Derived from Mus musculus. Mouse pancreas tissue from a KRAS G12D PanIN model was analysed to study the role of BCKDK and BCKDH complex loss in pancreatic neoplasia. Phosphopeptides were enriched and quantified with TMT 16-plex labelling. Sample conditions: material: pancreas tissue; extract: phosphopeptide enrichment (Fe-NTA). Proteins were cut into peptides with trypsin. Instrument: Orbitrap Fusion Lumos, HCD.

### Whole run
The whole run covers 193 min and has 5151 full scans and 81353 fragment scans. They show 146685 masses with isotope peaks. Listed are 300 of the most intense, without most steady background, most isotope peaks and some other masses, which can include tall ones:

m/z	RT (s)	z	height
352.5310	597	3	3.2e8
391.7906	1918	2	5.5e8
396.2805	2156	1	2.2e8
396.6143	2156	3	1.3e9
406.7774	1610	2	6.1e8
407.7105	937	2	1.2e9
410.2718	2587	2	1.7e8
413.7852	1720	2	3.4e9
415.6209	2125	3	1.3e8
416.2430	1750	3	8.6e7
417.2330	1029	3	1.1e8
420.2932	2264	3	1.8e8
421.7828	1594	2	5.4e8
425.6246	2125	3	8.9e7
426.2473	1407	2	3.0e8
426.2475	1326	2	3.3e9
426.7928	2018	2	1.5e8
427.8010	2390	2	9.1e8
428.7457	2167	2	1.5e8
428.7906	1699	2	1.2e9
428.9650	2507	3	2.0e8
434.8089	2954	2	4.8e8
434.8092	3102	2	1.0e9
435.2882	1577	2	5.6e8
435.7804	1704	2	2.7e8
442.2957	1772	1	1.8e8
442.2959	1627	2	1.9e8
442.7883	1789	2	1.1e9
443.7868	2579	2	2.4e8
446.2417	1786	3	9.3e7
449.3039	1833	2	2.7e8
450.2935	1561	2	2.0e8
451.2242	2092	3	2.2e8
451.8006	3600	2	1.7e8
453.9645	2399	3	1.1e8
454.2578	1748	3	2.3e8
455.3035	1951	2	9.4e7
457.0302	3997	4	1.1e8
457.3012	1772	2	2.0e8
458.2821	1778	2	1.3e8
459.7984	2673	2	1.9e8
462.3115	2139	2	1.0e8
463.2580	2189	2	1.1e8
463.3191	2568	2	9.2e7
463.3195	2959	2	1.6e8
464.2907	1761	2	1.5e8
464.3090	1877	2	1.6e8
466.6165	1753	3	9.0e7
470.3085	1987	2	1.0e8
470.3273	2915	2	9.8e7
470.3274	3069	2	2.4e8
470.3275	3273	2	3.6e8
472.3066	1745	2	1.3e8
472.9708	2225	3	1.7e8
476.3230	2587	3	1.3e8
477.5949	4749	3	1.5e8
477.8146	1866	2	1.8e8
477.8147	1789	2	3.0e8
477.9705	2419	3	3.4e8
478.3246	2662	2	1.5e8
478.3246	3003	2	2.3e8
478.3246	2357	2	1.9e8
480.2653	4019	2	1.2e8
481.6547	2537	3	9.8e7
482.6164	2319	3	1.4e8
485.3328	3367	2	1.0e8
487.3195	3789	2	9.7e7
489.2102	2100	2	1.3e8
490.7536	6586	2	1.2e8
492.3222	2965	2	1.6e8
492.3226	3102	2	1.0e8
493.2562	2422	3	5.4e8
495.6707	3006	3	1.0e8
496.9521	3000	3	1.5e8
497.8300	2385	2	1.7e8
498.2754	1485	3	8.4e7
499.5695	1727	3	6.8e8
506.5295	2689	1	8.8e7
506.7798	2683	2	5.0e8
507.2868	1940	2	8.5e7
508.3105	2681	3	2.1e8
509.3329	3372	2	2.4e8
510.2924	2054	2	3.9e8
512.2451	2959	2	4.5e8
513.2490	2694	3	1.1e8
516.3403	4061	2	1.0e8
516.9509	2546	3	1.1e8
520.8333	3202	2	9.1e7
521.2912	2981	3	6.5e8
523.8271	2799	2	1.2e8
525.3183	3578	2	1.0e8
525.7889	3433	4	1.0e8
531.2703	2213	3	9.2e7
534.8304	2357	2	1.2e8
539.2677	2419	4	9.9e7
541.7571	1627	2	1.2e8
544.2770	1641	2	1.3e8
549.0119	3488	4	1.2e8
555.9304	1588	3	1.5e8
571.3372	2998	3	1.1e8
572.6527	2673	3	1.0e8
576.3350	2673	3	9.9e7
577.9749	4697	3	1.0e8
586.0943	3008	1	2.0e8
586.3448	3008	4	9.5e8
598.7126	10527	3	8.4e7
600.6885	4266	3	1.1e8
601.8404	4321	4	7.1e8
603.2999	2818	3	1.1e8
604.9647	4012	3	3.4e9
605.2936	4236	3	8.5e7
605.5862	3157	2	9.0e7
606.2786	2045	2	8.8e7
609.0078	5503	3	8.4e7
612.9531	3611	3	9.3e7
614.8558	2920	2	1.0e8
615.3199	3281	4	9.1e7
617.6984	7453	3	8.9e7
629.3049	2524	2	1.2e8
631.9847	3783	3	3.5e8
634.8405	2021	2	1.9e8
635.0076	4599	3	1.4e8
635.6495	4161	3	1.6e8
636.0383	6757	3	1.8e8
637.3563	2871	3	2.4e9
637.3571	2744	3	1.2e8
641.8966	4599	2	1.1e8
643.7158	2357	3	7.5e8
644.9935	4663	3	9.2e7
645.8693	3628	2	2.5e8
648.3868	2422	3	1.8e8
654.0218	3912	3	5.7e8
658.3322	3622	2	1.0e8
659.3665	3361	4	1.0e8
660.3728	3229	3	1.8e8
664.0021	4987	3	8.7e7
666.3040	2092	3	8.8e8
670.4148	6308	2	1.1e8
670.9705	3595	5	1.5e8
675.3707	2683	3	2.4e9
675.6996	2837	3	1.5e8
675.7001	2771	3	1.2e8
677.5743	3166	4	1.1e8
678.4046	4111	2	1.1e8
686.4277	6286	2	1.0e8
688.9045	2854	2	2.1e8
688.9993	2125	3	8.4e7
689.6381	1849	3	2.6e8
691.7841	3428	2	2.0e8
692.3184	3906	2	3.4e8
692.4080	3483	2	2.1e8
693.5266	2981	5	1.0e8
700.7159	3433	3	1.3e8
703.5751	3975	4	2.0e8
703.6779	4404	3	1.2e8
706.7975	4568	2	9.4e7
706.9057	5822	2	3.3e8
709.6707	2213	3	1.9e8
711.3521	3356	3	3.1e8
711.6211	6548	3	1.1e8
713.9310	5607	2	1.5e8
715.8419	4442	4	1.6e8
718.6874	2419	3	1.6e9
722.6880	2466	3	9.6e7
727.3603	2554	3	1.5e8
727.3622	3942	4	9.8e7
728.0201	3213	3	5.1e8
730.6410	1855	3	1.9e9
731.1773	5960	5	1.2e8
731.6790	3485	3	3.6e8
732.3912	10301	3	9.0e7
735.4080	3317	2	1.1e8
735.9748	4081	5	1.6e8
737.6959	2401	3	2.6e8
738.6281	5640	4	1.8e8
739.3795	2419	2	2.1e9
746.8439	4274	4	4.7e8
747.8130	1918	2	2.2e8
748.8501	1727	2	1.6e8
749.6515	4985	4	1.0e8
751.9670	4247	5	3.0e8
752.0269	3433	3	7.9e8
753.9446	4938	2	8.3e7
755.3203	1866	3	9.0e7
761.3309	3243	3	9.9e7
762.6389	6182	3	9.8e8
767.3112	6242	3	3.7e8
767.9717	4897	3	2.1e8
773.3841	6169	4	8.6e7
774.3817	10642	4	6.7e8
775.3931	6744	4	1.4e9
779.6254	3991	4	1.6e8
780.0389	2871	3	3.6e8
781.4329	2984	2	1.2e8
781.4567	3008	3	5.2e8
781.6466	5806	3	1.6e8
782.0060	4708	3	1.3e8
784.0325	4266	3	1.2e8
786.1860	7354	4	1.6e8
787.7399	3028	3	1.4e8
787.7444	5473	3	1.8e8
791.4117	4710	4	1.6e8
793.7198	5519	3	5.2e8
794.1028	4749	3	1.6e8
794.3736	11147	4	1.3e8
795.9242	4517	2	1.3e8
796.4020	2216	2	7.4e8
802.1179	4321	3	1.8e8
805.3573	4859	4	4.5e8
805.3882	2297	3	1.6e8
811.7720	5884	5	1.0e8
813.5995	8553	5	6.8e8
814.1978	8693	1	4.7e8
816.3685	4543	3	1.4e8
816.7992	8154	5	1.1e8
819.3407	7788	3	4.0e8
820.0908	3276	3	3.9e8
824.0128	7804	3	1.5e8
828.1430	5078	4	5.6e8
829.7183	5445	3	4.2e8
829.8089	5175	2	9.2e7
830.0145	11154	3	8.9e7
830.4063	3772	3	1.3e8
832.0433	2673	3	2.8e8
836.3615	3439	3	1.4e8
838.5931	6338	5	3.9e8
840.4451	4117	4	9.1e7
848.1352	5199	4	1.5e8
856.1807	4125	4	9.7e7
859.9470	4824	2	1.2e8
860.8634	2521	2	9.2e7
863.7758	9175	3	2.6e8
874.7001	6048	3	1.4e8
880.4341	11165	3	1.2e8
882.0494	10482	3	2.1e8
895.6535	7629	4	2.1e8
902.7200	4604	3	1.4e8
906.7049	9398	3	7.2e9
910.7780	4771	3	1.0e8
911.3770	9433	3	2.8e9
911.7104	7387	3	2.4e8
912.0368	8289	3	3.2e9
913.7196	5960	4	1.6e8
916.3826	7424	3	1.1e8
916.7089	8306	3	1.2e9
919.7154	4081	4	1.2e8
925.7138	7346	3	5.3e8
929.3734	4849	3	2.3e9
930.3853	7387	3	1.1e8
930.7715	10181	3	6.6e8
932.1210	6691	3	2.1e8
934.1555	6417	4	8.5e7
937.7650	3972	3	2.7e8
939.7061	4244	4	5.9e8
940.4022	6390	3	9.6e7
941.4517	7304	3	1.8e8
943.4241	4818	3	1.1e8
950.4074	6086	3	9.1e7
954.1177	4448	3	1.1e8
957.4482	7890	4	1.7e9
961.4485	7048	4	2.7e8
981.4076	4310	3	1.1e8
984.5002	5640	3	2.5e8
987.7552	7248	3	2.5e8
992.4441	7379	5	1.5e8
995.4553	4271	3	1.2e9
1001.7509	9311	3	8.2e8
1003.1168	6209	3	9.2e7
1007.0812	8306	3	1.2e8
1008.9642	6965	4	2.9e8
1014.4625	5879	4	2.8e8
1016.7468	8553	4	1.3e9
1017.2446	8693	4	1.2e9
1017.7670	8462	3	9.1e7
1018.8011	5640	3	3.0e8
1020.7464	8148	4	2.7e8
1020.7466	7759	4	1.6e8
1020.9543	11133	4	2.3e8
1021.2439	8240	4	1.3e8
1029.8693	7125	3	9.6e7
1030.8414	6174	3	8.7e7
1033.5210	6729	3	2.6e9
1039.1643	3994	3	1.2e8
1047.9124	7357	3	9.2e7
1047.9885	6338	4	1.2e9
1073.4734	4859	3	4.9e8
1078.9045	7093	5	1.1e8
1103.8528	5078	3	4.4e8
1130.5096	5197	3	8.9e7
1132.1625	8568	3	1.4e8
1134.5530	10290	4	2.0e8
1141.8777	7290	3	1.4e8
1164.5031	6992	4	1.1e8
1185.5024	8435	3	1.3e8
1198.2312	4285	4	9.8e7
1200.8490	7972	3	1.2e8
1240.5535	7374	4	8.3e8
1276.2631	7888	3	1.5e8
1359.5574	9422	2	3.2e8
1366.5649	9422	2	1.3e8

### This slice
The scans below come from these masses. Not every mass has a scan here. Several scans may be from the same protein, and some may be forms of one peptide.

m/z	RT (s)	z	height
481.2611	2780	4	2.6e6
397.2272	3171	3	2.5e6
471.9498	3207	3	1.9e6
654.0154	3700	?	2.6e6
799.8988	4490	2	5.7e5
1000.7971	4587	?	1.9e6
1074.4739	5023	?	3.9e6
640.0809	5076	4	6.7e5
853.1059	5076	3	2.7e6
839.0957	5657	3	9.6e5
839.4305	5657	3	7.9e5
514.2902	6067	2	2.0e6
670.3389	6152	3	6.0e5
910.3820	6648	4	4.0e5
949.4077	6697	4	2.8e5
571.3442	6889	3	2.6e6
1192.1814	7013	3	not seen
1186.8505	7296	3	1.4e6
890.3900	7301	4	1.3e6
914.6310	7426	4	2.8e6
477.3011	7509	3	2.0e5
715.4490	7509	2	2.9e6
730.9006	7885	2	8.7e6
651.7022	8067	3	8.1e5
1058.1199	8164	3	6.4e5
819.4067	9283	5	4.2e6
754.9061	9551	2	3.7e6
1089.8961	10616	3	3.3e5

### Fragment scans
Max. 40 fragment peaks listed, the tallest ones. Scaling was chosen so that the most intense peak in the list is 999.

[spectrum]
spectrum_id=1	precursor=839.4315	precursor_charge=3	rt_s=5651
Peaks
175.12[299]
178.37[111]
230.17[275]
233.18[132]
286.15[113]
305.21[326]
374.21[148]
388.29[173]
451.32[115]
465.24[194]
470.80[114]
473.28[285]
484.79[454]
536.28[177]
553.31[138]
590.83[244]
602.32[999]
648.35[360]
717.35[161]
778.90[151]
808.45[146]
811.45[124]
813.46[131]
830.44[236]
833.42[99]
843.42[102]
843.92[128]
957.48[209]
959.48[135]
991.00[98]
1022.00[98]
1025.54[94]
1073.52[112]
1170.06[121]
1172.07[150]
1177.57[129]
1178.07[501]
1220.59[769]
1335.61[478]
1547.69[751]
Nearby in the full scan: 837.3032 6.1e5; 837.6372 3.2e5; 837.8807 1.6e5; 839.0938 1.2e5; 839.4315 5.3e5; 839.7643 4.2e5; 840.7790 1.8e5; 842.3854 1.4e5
Peaks accounted for: y5 at 602.32; y10 at 1220.59; y13 at 1547.69; y11 at 1335.61; b3(2+) at 484.79; b6(2+) at 648.35; whole tag at 305.21; y1 at 175.12; y4 at 473.28; b5(2+) at 590.83; y7 at 830.44; b11(2+) at 957.48; b1 at 465.24; b2 at 536.28; y6 at 717.35; b8(2+) at 778.90; y3 at 374.21; y8 at 959.48; b9(2+) 13C at 843.92; y2-NH3 at 286.15; y9 at 1073.52; b9(2+) at 843.42; prec-NH3(3+) at 833.42; b12(2+) at 1022.00
First choice: [TMTpro]-C[Carbamidomethyl]AK[TMTpro]PDDFNELDEVAQR selected as M+1
P(correct): 0.99
Protein: Carboxypeptidase A2 (Cpa2, Q504N0)

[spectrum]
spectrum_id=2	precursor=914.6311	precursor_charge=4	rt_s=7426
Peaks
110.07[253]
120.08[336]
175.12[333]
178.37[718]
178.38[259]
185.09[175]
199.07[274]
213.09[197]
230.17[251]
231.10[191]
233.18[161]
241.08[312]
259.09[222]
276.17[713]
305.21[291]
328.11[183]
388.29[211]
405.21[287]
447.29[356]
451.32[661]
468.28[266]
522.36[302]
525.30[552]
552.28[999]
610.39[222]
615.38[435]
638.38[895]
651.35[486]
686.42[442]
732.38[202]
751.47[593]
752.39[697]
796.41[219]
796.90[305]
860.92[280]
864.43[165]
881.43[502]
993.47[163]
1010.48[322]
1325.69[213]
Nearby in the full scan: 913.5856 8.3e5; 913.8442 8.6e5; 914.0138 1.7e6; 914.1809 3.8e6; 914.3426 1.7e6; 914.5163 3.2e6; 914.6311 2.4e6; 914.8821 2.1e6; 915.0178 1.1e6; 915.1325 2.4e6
Peaks accounted for: y4 at 552.28; b3 at 638.38; y2 at 276.17; y6 at 752.39; b4 at 751.47; b2 at 525.30; y7 at 881.43; y5 at 651.35; immonium F at 120.08; y1 at 175.12; y8 at 1010.48; EE-H2O internal at 241.08; b11(2+) 13C at 796.90; whole tag at 305.21; y3 at 405.21; b12(2+) at 860.92; b1 at 468.28; immonium H at 110.07; a3 at 610.39; EE internal at 259.09; b11(2+) at 796.41; b9 at 1325.69; TE-H2O internal at 213.09; TE internal at 231.10
First choice: [TMTpro]-YGLLTNTEEHEEM[Oxidation]AS[Phospho]QDS[Phospho]EEETVFETR selected as M+1
P(correct): 0.98
Protein: Protein FAM174C (Fam174c, Q9DAZ5)

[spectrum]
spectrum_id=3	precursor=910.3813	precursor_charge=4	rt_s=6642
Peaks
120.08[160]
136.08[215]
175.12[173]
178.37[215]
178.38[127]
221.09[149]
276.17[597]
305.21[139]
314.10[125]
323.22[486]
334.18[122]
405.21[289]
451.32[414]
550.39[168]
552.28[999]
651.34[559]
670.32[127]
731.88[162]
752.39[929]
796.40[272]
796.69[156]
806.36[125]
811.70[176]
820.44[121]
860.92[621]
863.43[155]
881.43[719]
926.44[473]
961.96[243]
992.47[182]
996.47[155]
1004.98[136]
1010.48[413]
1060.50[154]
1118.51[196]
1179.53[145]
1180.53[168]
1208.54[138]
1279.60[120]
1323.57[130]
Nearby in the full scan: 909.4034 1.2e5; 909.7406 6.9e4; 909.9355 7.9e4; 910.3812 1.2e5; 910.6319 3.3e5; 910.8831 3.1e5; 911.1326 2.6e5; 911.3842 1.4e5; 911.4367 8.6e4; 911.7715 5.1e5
Peaks accounted for: y4 at 552.28; y6 at 752.39; y7 at 881.43; b12(2+) at 860.92; y2 at 276.17; y5 at 651.34; b13(2+) at 926.44; y8 at 1010.48; y3 at 405.21; b11(2+) at 796.40; b14(2+) at 961.96; immonium Y at 136.08; y8-H2O at 992.47; y1 at 175.12; b10(2+) at 731.88; immonium F at 120.08; b15-H3PO4(2+) at 996.47; y7-H2O at 863.43; b16-H3PO4(2+) at 1060.50; whole tag at 305.21; y10-H3PO4 at 1208.54; y11-H3PO4 at 1323.57
First choice: [TMTpro]-YGLLTNTEEHEEMAS[Phospho]QDS[Phospho]EEETVFETR
P(correct): 0.99
Protein: Protein FAM174C (Fam174c, Q9DAZ5)

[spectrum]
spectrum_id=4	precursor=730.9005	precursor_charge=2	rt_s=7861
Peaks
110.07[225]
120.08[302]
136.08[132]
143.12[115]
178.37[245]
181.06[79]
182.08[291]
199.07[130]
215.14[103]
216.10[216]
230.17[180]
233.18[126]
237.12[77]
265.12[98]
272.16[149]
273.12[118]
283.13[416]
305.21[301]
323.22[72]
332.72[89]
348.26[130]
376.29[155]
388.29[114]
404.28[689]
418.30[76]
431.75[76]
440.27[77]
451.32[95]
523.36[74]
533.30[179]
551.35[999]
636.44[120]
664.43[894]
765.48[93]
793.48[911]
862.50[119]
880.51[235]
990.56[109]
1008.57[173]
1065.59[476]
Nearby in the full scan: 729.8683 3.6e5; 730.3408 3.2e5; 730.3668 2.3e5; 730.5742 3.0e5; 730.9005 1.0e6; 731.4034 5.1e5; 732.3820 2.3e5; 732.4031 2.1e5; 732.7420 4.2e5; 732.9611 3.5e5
Peaks accounted for: b2 at 551.35; b4 at 793.48; b3 at 664.43; b1 at 404.28; b7 at 1065.59; y2 at 283.13; immonium F at 120.08; whole tag at 305.21; y1 at 182.08; b5 at 880.51; SQ internal at 216.10; b6 at 1008.57; a1 at 376.29; GIT internal at 272.16; immonium Y at 136.08; a3 at 636.44; b5-H2O at 862.50; SQG internal at 273.12; b6-H2O at 990.56; IT internal at 215.14; y2-H2O at 265.12; a4 at 765.48; a2 at 523.36
First choice: [TMTpro]-VFLESQGITY
P(correct): 0.99
Protein: Carboxypeptidase A2 (Cpa2, Q504N0)

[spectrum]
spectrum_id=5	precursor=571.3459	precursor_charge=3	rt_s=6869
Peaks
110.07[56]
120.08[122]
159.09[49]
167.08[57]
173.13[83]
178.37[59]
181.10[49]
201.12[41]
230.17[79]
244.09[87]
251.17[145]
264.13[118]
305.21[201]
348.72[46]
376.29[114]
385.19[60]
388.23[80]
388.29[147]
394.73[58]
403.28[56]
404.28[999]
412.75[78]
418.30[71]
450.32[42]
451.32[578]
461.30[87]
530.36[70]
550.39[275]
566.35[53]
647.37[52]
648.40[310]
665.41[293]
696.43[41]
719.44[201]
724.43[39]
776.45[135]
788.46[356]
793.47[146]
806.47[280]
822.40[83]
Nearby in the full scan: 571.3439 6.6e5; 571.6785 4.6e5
Peaks accounted for: b1 at 404.28; y1 at 451.32; b5-H2O at 788.46; b3 at 648.40; y3 at 665.41; b5 at 806.47; y2 at 550.39; b4 at 719.44; whole tag at 305.21; y4 at 793.47; y4-NH3 at 776.45; immonium F at 120.08; a1 at 376.29; QD internal at 244.09; SI-CO internal at 173.13; y4-H2O(2+) at 388.23; SI internal at 201.12
First choice: [TMTpro]-VPFASIQDVK[TMTpro]
P(correct): 0.99
Protein: Carboxypeptidase A2 (Cpa2, Q504N0)

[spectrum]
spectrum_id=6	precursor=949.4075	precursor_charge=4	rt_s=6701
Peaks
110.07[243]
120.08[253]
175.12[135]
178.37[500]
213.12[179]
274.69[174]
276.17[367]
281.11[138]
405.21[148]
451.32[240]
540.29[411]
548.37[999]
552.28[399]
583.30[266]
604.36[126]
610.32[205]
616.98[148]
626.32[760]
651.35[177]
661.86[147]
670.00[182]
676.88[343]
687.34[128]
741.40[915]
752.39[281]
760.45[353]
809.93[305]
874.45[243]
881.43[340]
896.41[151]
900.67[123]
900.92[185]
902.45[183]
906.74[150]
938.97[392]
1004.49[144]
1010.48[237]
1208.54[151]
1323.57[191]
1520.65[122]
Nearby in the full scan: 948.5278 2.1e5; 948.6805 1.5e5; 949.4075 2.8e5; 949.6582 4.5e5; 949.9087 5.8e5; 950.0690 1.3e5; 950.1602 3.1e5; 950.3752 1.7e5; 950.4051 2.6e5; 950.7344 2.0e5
Against scan 3, this peptide measures about 156.10 Da heavier. Recurring here: that scan's y1, y2, y3, y4, y5, y6, y7 and y8. Shifted by that mass, divided by the ion's charge: scan 3's b10(2+) to 809.93 (b11(2+) here), b11(2+) to 874.45 (b12(2+) here), b12(2+) to 938.97 (b13(2+) here), b13(2+) to 1004.49 (b14(2+) here).
Peaks accounted for: b10(2+) at 741.40; b13(3+) at 626.32; b11(3+) at 540.29; y4 at 552.28; b13(2+) at 938.97; y2 at 276.17; b9(2+) at 676.88; y7 at 881.43; b11(2+) at 809.93; y6 at 752.39; b12(3+) at 583.30; immonium F at 120.08; b12(2+) at 874.45; immonium H at 110.07; y8 at 1010.48; y11-H3PO4 at 1323.57; b14(3+) at 670.00; y5 at 651.35; y10-H3PO4 at 1208.54; y3 at 405.21; b14(2+) at 1004.49; y1 at 175.12
First choice: [TMTpro]-RYGLLTNTEEHEEMAS[Phospho]QDS[Phospho]EEETVFETR
P(correct): 0.99
Protein: Protein FAM174C (Fam174c, Q9DAZ5)

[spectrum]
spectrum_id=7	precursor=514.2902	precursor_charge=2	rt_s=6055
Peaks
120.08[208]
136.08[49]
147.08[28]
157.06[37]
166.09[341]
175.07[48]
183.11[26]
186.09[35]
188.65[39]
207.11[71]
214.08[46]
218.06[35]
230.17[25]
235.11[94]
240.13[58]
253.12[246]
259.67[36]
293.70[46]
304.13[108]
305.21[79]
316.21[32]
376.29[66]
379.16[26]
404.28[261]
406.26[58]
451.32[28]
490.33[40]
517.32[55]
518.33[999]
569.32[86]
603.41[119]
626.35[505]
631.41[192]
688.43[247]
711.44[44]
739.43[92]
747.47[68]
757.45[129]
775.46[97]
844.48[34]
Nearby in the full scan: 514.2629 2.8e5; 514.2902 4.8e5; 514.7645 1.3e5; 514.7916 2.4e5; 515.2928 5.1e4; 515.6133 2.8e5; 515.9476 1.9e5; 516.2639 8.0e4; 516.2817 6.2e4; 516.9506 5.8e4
Peaks accounted for: b2 at 518.33; y1 at 166.09; b1 at 404.28; b4 at 688.43; y2 at 253.12; immonium F at 120.08; b3 at 631.41; b5-H2O at 757.45; a3 at 603.41; b5 at 775.46; y2-H2O at 235.11; whole tag at 305.21; a5 at 747.47; a1 at 376.29; SS internal at 175.07; a2 at 490.33; SS-H2O internal at 157.06; b6-H2O at 844.48; SS-CO internal at 147.08; y4-H2O at 379.16
First choice: [TMTpro]-VNIGSSF
P(correct): 0.99
Protein: Carboxypeptidase A2 (Cpa2, Q504N0)

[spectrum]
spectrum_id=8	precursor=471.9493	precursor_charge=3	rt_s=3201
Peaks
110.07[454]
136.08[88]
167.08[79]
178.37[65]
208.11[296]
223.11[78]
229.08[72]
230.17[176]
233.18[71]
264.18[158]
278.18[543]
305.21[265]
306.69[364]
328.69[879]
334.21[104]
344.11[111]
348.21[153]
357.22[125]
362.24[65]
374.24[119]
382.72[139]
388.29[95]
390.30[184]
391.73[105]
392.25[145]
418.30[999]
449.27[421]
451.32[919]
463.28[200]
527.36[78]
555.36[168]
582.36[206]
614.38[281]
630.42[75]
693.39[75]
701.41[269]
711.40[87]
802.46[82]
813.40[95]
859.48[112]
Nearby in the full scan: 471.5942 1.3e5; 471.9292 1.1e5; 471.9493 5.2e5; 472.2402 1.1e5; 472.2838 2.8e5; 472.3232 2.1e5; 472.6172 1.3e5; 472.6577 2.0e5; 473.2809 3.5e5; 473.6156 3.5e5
Peaks accounted for: b1 at 418.30; y1 at 451.32; b2(2+) at 278.18; immonium H at 110.07; b3(2+) at 306.69; y2 at 614.38; y3 at 701.41; whole tag at 305.21; a1 at 390.30; b2 at 555.36; b4-H2O(2+) at 348.21; b4(2+) at 357.22; y5 at 859.48; b5-H2O(2+) at 391.73; immonium Y at 136.08; y4 at 802.46; a2 at 527.36
First choice: [TMTpro]-LHGTSYK[TMTpro]
P(correct): 0.99
Protein: Carboxypeptidase A2 (Cpa2, Q504N0)

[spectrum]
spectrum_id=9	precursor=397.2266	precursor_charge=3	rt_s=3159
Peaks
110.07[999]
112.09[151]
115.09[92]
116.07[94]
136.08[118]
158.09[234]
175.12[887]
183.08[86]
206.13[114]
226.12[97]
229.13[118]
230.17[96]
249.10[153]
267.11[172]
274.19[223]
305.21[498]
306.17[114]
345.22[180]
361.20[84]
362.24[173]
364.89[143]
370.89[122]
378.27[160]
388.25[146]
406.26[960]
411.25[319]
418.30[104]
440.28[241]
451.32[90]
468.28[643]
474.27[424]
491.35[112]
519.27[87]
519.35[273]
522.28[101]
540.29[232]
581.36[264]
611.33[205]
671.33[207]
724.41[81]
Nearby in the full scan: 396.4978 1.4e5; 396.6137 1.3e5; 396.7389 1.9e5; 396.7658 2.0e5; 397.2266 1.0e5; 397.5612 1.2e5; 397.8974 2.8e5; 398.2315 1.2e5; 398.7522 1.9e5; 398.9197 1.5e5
Peaks accounted for: immonium H at 110.07; b1 at 406.26; y1 at 175.12; whole tag at 305.21; y3 at 411.25; b2 at 519.35; y1-NH3 at 158.09; y4 at 540.29; y2 at 274.19; y5 at 671.33; EH internal at 267.11; a1 at 378.27; EH-H2O internal at 249.10; immonium R-NH3 at 112.09; y3(2+) at 206.13; a2 at 491.35; y4-H2O at 522.28
First choice: [TMTpro]-TIMEHVR
P(correct): 0.99
Protein: Carboxypeptidase A2 (Cpa2, Q504N0) (or a close relative)

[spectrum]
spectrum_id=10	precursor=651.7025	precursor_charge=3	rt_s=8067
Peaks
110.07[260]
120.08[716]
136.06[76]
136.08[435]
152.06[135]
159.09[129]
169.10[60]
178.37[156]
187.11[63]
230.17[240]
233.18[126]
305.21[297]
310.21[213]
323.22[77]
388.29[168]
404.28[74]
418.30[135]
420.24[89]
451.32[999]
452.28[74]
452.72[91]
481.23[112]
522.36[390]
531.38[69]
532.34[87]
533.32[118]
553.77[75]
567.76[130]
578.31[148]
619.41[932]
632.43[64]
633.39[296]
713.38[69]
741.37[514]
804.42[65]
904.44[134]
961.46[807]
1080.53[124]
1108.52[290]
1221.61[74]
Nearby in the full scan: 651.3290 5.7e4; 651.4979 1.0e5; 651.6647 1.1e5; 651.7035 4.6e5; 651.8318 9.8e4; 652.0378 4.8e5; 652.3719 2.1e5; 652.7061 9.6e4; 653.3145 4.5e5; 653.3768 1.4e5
Peaks accounted for: y1 at 451.32; y3 at 619.41; b6 at 961.46; immonium F at 120.08; b4 at 741.37; immonium Y at 136.08; y2 at 522.36; whole tag at 305.21; b7 at 1108.52; y3(2+) at 310.21; b3 at 578.31; b5 at 904.44; a7 at 1080.53; b1 at 420.24; b8 at 1221.61; a4 at 713.38; PA internal at 169.10
First choice: [TMTpro]-DTGYYGFLLPAK[TMTpro]
P(correct): 0.99
Protein: Carboxypeptidase A2 (Cpa2, Q504N0)

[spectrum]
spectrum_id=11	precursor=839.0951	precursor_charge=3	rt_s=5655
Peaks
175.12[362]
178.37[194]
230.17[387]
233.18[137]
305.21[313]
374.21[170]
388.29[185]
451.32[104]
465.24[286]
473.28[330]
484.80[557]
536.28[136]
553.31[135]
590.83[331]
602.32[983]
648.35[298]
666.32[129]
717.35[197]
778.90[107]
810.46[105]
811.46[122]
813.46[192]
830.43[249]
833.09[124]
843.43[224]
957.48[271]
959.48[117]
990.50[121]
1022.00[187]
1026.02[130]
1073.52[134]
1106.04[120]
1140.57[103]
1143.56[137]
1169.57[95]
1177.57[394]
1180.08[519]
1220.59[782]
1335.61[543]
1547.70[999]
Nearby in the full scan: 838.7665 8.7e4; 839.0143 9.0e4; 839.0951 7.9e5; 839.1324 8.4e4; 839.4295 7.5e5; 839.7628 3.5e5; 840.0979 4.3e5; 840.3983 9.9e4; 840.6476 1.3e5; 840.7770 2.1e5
Peaks accounted for: y13 at 1547.70; y5 at 602.32; y10 at 1220.59; b3(2+) at 484.80; y11 at 1335.61; y1 at 175.12; b5(2+) at 590.83; y4 at 473.28; whole tag at 305.21; b6(2+) at 648.35; b1 at 465.24; b11(2+) at 957.48; y7 at 830.43; b9(2+) at 843.43; y6 at 717.35; b12(2+) at 1022.00; y3 at 374.21; b2 at 536.28; y9 at 1073.52; y15(2+) at 1026.02; prec-H2O(3+) at 833.09; y14(2+) at 990.50; y8 at 959.48; b8(2+) at 778.90
First choice: [TMTpro]-C[Carbamidomethyl]AK[TMTpro]PDDFNELDEVAQR
P(correct): 0.99
Protein: Carboxypeptidase A2 (Cpa2, Q504N0)

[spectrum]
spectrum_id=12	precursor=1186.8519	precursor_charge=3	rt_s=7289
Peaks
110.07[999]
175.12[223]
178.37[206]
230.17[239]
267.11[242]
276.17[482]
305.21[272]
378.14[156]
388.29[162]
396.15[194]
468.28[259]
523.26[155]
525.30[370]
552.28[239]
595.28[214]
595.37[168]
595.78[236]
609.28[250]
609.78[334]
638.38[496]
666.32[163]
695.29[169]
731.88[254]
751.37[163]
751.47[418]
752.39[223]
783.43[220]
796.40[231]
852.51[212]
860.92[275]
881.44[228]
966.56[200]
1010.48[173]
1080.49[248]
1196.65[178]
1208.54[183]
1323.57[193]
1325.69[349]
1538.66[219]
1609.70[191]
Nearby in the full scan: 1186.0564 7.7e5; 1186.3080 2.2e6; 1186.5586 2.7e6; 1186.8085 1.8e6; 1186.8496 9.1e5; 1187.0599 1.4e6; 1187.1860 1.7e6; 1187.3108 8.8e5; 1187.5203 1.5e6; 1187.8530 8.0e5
Against scan 3, this peptide measures about 79.96 Da lighter. Shared peaks include scan 3's b11(2+), b12(2+), y1, y2, y4, y6, y7 and y8.
Peaks accounted for: immonium H at 110.07; b3 at 638.38; y2 at 276.17; b4 at 751.47; b2 at 525.30; b9 at 1325.69; b12(2+) at 860.92; whole tag at 305.21; b1 at 468.28; b10(2+) at 731.88; EH internal at 267.11; y4 at 552.28; b11(2+) at 796.40; y7 at 881.44; y6 at 752.39; y1 at 175.12; y13-H3PO4 at 1538.66; b5 at 852.51; b6 at 966.56; EEH internal at 396.15; y11-H3PO4 at 1323.57; y14-H3PO4 at 1609.70; y10-H3PO4 at 1208.54; b8 at 1196.65; y8 at 1010.48; EEH-H2O internal at 378.14
First choice: [TMTpro]-YGLLTNTEEHEEMASQDS[Phospho]EEETVFETR
P(correct): 0.99
Protein: Protein FAM174C (Fam174c, Q9DAZ5)

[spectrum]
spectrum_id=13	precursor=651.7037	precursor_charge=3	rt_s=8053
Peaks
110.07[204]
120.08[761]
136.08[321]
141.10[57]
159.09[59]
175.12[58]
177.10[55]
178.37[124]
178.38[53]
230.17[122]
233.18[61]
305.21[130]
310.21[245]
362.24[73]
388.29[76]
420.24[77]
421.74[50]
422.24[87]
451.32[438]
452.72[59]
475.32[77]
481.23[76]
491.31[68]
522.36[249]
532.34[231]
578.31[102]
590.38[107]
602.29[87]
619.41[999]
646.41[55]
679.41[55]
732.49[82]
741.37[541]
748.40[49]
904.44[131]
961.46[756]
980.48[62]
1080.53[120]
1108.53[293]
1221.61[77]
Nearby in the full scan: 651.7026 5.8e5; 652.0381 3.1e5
Same precursor as scan 10 and at about the same time. The peaks in common include that scan's b5, b6, b7, b8, y1, y2, y3 and y3(2+).
Peaks accounted for: y3 at 619.41; immonium F at 120.08; b6 at 961.46; b4 at 741.37; y1 at 451.32; immonium Y at 136.08; b7 at 1108.53; y2 at 522.36; y3(2+) at 310.21; b5 at 904.44; whole tag at 305.21; a7 at 1080.53; b3 at 578.31; y4 at 732.49; b8 at 1221.61; b1 at 420.24
First choice: [TMTpro]-DTGYYGFLLPAK[TMTpro]
P(correct): 0.99
Protein: Carboxypeptidase A2 (Cpa2, Q504N0)

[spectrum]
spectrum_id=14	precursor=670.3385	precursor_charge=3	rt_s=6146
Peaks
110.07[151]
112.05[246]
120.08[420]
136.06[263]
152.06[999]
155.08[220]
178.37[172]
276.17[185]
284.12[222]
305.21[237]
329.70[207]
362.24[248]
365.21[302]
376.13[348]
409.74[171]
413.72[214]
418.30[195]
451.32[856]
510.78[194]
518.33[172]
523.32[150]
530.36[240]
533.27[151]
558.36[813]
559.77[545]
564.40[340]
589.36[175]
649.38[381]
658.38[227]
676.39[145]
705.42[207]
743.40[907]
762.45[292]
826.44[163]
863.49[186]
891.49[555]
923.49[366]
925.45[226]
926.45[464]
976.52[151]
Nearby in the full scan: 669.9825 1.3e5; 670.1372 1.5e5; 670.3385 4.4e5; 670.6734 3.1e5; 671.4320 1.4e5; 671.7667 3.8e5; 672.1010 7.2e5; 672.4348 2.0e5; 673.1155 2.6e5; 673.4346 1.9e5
Peaks accounted for: y6 at 743.40; b3 at 558.36; b6 at 891.49; y9(2+) at 559.77; immonium F at 120.08; y8-H3PO4 at 923.49; PPT[Phospho] internal at 376.13; b5 at 762.45; b1 at 362.24; a3 at 530.36; whole tag at 305.21; GEP internal at 284.12; y7-H3PO4(2+) at 413.72; b4 at 705.42; y9-H3PO4(2+) at 510.78; a6 at 863.49; y2 at 276.17; y7-H3PO4 at 826.44; y4 at 533.27
First choice: [TMTpro]-GPVFGEPPT[Phospho]PLQETR
P(correct): 0.99
Protein: Single Ig IL-1-related receptor (Sigirr, Q9JLZ8)

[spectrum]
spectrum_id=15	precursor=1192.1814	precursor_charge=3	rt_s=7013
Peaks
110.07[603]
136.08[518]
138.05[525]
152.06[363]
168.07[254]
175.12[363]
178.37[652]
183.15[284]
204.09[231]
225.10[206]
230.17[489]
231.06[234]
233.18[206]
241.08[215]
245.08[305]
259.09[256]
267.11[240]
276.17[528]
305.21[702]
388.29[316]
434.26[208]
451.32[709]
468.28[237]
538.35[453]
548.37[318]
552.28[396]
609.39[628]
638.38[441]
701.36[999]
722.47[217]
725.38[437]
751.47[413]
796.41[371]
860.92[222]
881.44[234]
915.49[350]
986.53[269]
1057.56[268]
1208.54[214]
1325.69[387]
Against scan 12, this peptide measures about 15.99 Da heavier. The peaks in common include scan 12's b3, b4, b9, b12(2+), y1, y2, y4 and y7.
Peaks accounted for: whole tag at 305.21; immonium H at 110.07; y2 at 276.17; immonium Y at 136.08; b3 at 638.38; b4 at 751.47; y4 at 552.28; b9 at 1325.69; y1 at 175.12; b1 at 468.28; y7 at 881.44; b12(2+) at 860.92; y10-H3PO4 at 1208.54
First choice: [TMTpro]-YGLLTNTEEHEEM[Oxidation]ASQDS[Phospho]EEETVFETR
P(correct): 0.85
Protein: Protein FAM174C (Fam174c, Q9DAZ5)

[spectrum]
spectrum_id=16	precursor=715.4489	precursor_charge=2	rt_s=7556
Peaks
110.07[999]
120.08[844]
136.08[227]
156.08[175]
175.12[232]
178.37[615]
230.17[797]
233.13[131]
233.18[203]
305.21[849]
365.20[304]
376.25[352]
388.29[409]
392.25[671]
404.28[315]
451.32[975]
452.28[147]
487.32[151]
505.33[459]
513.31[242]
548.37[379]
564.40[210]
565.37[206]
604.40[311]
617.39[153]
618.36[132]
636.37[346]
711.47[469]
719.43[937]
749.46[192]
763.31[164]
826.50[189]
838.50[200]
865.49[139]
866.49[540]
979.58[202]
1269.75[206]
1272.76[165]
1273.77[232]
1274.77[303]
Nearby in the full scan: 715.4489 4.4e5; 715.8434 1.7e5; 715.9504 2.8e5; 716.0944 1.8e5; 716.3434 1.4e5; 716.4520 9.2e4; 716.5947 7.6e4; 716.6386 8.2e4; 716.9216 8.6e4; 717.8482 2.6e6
Peaks accounted for: y1 at 451.32; b4 at 719.43; whole tag at 305.21; immonium F at 120.08; b1 at 392.25; b5 at 866.49; y3 at 711.47; b2 at 505.33; b3 at 604.40; y2 at 564.40; b6 at 979.58; a5 at 838.50; y4 at 826.50; b2-H2O at 487.32
First choice: [TMTpro]-SIVDFIK[TMTpro]
P(correct): 0.95
Protein: Carboxypeptidase A2 (Cpa2, Q504N0) (or a close relative)

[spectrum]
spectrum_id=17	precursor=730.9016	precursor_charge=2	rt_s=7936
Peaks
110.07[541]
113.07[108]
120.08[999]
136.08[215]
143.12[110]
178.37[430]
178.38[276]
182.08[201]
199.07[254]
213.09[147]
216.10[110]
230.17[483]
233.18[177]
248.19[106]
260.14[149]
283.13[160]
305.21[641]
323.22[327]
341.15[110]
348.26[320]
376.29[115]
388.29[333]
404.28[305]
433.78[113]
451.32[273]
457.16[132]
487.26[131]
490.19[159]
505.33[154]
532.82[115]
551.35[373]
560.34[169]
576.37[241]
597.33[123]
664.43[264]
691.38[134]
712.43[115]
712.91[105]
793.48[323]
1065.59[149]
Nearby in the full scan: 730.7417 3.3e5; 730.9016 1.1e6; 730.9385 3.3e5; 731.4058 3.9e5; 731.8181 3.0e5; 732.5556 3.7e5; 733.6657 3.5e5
Same precursor as scan 4. Shared peaks include that scan's b1, b2, b3, b4, b7, y1 and y2.
Peaks accounted for: immonium F at 120.08; whole tag at 305.21; b2 at 551.35; b4 at 793.48; b1 at 404.28; b3 at 664.43; immonium Y at 136.08; y1 at 182.08; y2 at 283.13; b7 at 1065.59; a1 at 376.29
First choice: [TMTpro]-VFLESQGITY
P(correct): 0.99
Protein: Carboxypeptidase A2 (Cpa2, Q504N0)

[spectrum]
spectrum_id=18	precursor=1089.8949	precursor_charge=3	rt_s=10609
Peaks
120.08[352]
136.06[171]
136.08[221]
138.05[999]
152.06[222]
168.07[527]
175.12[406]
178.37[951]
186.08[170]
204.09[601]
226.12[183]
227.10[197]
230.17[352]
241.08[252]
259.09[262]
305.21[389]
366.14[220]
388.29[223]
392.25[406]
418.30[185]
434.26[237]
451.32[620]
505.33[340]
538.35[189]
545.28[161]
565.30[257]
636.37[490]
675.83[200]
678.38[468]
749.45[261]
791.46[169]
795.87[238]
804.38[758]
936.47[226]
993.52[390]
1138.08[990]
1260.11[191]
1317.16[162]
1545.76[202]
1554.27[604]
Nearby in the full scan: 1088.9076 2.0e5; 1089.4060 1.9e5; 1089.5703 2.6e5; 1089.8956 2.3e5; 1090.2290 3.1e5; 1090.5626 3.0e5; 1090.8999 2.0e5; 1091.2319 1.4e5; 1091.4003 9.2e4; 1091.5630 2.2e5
Peaks accounted for: y18(2+) at 1138.08; y12(2+) at 804.38; b3 at 636.37; b1 at 392.25; y1 at 175.12; b6 at 993.52; whole tag at 305.21; immonium F at 120.08; b2 at 505.33; b4 at 749.45; y12-NH3(2+) at 795.87; y7 at 936.47; y10(2+) at 675.83; y20(2+) at 1260.11; y4 at 545.28
First choice: [TMTpro]-SIMIEDVQVLLDQEREEMLFNQQR
P(correct): 0.90
Protein: Carboxypeptidase A2 (Cpa2, Q504N0)

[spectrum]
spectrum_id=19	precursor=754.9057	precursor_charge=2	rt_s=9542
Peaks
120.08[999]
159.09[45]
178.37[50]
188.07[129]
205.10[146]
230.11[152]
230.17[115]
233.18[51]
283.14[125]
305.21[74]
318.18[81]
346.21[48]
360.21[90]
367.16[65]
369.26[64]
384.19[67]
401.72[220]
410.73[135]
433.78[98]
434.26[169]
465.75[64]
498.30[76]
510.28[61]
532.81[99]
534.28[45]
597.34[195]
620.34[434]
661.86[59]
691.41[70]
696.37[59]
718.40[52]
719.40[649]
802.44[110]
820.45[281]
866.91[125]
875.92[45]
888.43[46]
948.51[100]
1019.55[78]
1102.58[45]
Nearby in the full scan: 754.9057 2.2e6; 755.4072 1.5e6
Peaks accounted for: b3 at 719.40; b2 at 620.34; b4 at 820.45; b1 at 434.26; y1 at 205.10; b4-H2O at 802.44; b5 at 948.51; y2 at 318.18; b6 at 1019.55; whole tag at 305.21; a3 at 691.41; b7-H2O at 1102.58; immonium W at 159.09
First choice: [TMTpro]-EWVTQATALW
P(correct): 0.99
Protein: Carboxypeptidase A2 (Cpa2, Q504N0)

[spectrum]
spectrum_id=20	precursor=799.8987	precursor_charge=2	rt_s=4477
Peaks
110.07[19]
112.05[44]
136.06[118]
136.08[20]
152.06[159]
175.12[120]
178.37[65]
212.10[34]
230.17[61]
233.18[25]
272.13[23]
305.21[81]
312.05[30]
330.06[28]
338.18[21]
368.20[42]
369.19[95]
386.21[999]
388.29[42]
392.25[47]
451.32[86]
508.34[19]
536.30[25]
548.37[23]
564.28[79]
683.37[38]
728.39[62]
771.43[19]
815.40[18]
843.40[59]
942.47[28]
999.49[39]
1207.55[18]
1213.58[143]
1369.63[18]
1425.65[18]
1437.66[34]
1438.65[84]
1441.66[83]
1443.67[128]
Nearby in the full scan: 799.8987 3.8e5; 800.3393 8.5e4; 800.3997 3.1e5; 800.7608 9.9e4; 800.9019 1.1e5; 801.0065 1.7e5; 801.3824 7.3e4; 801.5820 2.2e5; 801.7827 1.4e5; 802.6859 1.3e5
Peaks accounted for: y3 at 386.21; b9 at 1213.58; y1 at 175.12; y3-NH3 at 369.19; whole tag at 305.21; b5 at 843.40; b1 at 392.25; y3-H2O at 368.20; b7 at 999.49; b4 at 683.37; PN internal at 212.10; b6 at 942.47; b3 at 536.30; y2-NH3 at 272.13; y11 at 1207.55; a5 at 815.40
First choice: [TMTpro]-SGSFC[Carbamidomethyl]VGVDPNR
P(correct): 0.99
Protein: Carboxypeptidase A2 (Cpa2, Q504N0)

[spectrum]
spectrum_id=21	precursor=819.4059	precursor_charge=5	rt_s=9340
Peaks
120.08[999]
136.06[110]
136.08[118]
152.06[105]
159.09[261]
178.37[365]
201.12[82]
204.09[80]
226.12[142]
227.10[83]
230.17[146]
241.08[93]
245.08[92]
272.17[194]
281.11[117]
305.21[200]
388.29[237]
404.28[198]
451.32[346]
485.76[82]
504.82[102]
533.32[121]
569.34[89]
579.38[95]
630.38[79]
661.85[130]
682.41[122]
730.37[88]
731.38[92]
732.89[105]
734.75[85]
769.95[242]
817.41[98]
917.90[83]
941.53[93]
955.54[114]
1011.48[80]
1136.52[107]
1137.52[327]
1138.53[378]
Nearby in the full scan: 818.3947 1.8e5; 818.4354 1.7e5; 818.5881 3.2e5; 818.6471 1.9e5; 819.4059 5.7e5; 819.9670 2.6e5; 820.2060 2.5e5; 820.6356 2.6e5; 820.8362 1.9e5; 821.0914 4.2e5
Peaks accounted for: none
First choice: no peptide assigned

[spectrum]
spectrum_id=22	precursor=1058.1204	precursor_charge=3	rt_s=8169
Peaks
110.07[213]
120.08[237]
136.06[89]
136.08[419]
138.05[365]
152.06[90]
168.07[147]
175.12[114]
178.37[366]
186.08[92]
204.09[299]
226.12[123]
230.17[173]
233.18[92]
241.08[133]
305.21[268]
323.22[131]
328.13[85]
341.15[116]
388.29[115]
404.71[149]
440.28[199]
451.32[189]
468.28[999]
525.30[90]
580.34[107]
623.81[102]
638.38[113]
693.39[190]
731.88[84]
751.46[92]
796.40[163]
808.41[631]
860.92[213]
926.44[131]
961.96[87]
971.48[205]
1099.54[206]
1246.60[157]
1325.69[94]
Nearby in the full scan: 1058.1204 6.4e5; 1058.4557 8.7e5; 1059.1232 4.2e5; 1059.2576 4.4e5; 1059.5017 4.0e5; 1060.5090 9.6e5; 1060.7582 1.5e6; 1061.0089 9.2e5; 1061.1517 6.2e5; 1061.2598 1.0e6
Peaks accounted for: b1 at 468.28; immonium Y at 136.08; whole tag at 305.21; immonium F at 120.08; immonium H at 110.07; b12(2+) at 860.92; a1 at 440.28; b11(2+) at 796.40; b13(2+) at 926.44; b3 at 638.38; b9 at 1325.69; b4 at 751.46; b2 at 525.30; b14(2+) at 961.96; b10(2+) at 731.88
First choice: [TMTpro]-YGLLTNTEEHEEMASQDS[Phospho]EEETVF
P(correct): 0.40
Not ruled out: [TMTpro]-YGLLTNTEEHEEMASQDSEEET[Phospho]VF (0.25); [TMTpro]-YGLLTNTEEHEEMAS[Phospho]QDSEEETVF (0.25)
The peaks do not settle the modification site.
Protein: Protein FAM174C (Fam174c, Q9DAZ5)

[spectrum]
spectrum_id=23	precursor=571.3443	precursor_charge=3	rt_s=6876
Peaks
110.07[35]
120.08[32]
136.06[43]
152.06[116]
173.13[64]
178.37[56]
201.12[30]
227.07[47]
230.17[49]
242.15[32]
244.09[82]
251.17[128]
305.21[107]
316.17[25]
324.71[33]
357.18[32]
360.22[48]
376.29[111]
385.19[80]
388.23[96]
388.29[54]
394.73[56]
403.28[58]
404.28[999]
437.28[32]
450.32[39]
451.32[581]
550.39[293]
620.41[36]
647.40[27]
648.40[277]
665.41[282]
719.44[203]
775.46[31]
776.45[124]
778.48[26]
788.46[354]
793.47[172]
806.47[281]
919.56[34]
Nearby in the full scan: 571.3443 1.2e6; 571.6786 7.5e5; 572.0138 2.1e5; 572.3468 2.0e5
The same precursor as scan 5 and at about the same time. Recurring here: that scan's b1, b3, b4, b5, y1, y2, y3 and y4.
Peaks accounted for: b1 at 404.28; y1 at 451.32; b5-H2O at 788.46; y2 at 550.39; y3 at 665.41; b5 at 806.47; b3 at 648.40; b4 at 719.44; y4 at 793.47; y4-NH3 at 776.45; a1 at 376.29; whole tag at 305.21; y4-H2O(2+) at 388.23; QD internal at 244.09; SI-CO internal at 173.13; a3 at 620.41; b6 at 919.56; IQ internal at 242.15; immonium F at 120.08; IQD internal at 357.18; y4-H2O at 775.46; SI internal at 201.12; y3-H2O at 647.40; a5 at 778.48; PFA internal at 316.17
First choice: [TMTpro]-VPFASIQDVK[TMTpro]
P(correct): 0.99
Protein: Carboxypeptidase A2 (Cpa2, Q504N0)

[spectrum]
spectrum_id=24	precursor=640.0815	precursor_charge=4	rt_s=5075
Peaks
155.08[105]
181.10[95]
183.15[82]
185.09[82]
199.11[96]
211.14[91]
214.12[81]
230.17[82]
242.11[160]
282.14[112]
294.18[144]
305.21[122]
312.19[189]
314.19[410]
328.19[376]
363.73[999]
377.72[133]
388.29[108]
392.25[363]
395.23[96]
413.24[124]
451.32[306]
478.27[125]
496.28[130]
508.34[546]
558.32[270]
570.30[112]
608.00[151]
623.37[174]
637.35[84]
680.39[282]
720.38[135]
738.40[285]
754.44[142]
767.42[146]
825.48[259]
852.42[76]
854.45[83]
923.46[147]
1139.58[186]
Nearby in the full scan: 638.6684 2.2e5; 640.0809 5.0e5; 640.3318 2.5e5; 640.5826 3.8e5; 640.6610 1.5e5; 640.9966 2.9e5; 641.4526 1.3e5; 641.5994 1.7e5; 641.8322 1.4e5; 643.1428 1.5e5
Peaks accounted for: y2 at 508.34; b1 at 392.25; y1 at 451.32; y4 at 680.39; b3-H3PO4 at 558.32; b6-H3PO4 at 825.48; y3(2+) at 312.19; y9 at 1139.58; y3 at 623.37; b6 at 923.46; y5 at 767.42; b5-H3PO4 at 754.44; PSPLT internal at 496.28; whole tag at 305.21; PSP internal at 282.14; y9(2+) at 570.30; TP internal at 199.11; PSPL internal at 395.23; TP-H2O internal at 181.10; PL internal at 211.14; y6 at 854.45; PL-CO internal at 183.15; PS internal at 185.09; b5 at 852.42
First choice: [TMTpro]-SPS[Phospho]PVAPSPLTPTSSSGDGK[TMTpro]
P(correct): 0.98
Protein: RAB6-interacting golgin (Gorab, Q8BRM2)

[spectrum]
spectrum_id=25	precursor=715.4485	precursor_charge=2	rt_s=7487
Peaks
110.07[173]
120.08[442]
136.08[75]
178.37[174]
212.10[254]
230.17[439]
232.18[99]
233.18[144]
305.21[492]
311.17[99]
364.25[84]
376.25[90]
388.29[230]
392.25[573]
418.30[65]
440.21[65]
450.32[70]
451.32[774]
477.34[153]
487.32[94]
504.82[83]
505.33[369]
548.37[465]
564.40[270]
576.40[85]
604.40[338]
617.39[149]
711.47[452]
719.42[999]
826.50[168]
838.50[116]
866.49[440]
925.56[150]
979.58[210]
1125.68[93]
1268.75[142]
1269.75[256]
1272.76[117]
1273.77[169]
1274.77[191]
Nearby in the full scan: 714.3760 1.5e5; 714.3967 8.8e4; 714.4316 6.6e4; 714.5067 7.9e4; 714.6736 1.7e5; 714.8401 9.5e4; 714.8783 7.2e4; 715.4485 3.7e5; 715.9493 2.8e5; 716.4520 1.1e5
Same precursor as scan 16. The peaks in common include that scan's b3, b4, b5, b6, y1, y2, y3 and y4.
Peaks accounted for: b4 at 719.42; y1 at 451.32; b1 at 392.25; whole tag at 305.21; y3 at 711.47; immonium F at 120.08; b5 at 866.49; b2 at 505.33; b3 at 604.40; y2 at 564.40; b6 at 979.58; y4 at 826.50; a2 at 477.34; y5 at 925.56; a5 at 838.50; b2-H2O at 487.32; a3 at 576.40; a1 at 364.25
First choice: [TMTpro]-SIVDFIK[TMTpro]
P(correct): 0.85
Protein: Carboxypeptidase A2 (Cpa2, Q504N0) (or a close relative)

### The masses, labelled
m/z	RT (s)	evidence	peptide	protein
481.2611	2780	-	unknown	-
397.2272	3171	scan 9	[TMTpro]-TIMEHVR	Cpa2 (or a close relative)
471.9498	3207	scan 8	[TMTpro]-LHGTSYK[TMTpro]	Cpa2
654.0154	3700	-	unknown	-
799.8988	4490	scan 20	[TMTpro]-SGSFC[Carbamidomethyl]VGVDPNR	Cpa2
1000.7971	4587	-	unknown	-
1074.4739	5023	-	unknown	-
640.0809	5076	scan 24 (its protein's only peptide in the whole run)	[TMTpro]-SPS[Phospho]PVAPSPLTPTSSSGDGK[TMTpro]	Gorab (rests on one peptide)
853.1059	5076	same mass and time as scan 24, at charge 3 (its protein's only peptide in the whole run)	[TMTpro]-SPS[Phospho]PVAPSPLTPTSSSGDGK[TMTpro]	Gorab (rests on one peptide)
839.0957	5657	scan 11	[TMTpro]-C[Carbamidomethyl]AK[TMTpro]PDDFNELDEVAQR	Cpa2
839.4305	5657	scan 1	[TMTpro]-C[Carbamidomethyl]AK[TMTpro]PDDFNELDEVAQR selected as M+1	Cpa2
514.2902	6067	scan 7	[TMTpro]-VNIGSSF	Cpa2
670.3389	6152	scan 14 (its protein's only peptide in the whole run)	[TMTpro]-GPVFGEPPT[Phospho]PLQETR	Sigirr (rests on one peptide)
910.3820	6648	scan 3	[TMTpro]-YGLLTNTEEHEEMAS[Phospho]QDS[Phospho]EEETVFETR	Fam174c
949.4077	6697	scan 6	[TMTpro]-RYGLLTNTEEHEEMAS[Phospho]QDS[Phospho]EEETVFETR	Fam174c
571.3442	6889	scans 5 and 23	[TMTpro]-VPFASIQDVK[TMTpro]	Cpa2
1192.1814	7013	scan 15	[TMTpro]-YGLLTNTEEHEEM[Oxidation]ASQDS[Phospho]EEETVFETR	Fam174c
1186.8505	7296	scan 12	[TMTpro]-YGLLTNTEEHEEMASQDS[Phospho]EEETVFETR	Fam174c
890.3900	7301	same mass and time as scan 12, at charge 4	[TMTpro]-YGLLTNTEEHEEMASQDS[Phospho]EEETVFETR	Fam174c
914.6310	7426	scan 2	[TMTpro]-YGLLTNTEEHEEM[Oxidation]AS[Phospho]QDS[Phospho]EEETVFETR selected as M+1	Fam174c
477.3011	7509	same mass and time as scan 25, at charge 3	[TMTpro]-SIVDFIK[TMTpro]	Cpa2 (or a close relative)
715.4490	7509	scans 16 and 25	[TMTpro]-SIVDFIK[TMTpro]	Cpa2 (or a close relative)
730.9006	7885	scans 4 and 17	[TMTpro]-VFLESQGITY	Cpa2
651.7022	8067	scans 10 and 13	[TMTpro]-DTGYYGFLLPAK[TMTpro]	Cpa2
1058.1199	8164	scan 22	[TMTpro]-YGLLTNTEEHEEMASQDS[Phospho]EEETVF (site uncertain)	Fam174c
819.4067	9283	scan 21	unknown	-
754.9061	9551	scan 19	[TMTpro]-EWVTQATALW	Cpa2
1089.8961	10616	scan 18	[TMTpro]-SIMIEDVQVLLDQEREEMLFNQQR	Cpa2

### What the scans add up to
- Scans 1, 4, 5, 7, 8, 9, 10, 11, 13, 16, 17, 18, 19, 20, 23 and 25: 11 peptides of Carboxypeptidase A2 (Cpa2, Q504N0). These scans cover residues 67-110, 145-151, 180-189, 242-253, 286-292, 318-333, 341-347, 381-392 and 407-413 of its 417 residues. 2 of the peptides could also come from a close relative.
- Scans 2, 3, 6, 12, 15 and 22: 3 peptides of Protein FAM174C (Fam174c, Q9DAZ5). These scans cover residues 78-105 of its 108 residues.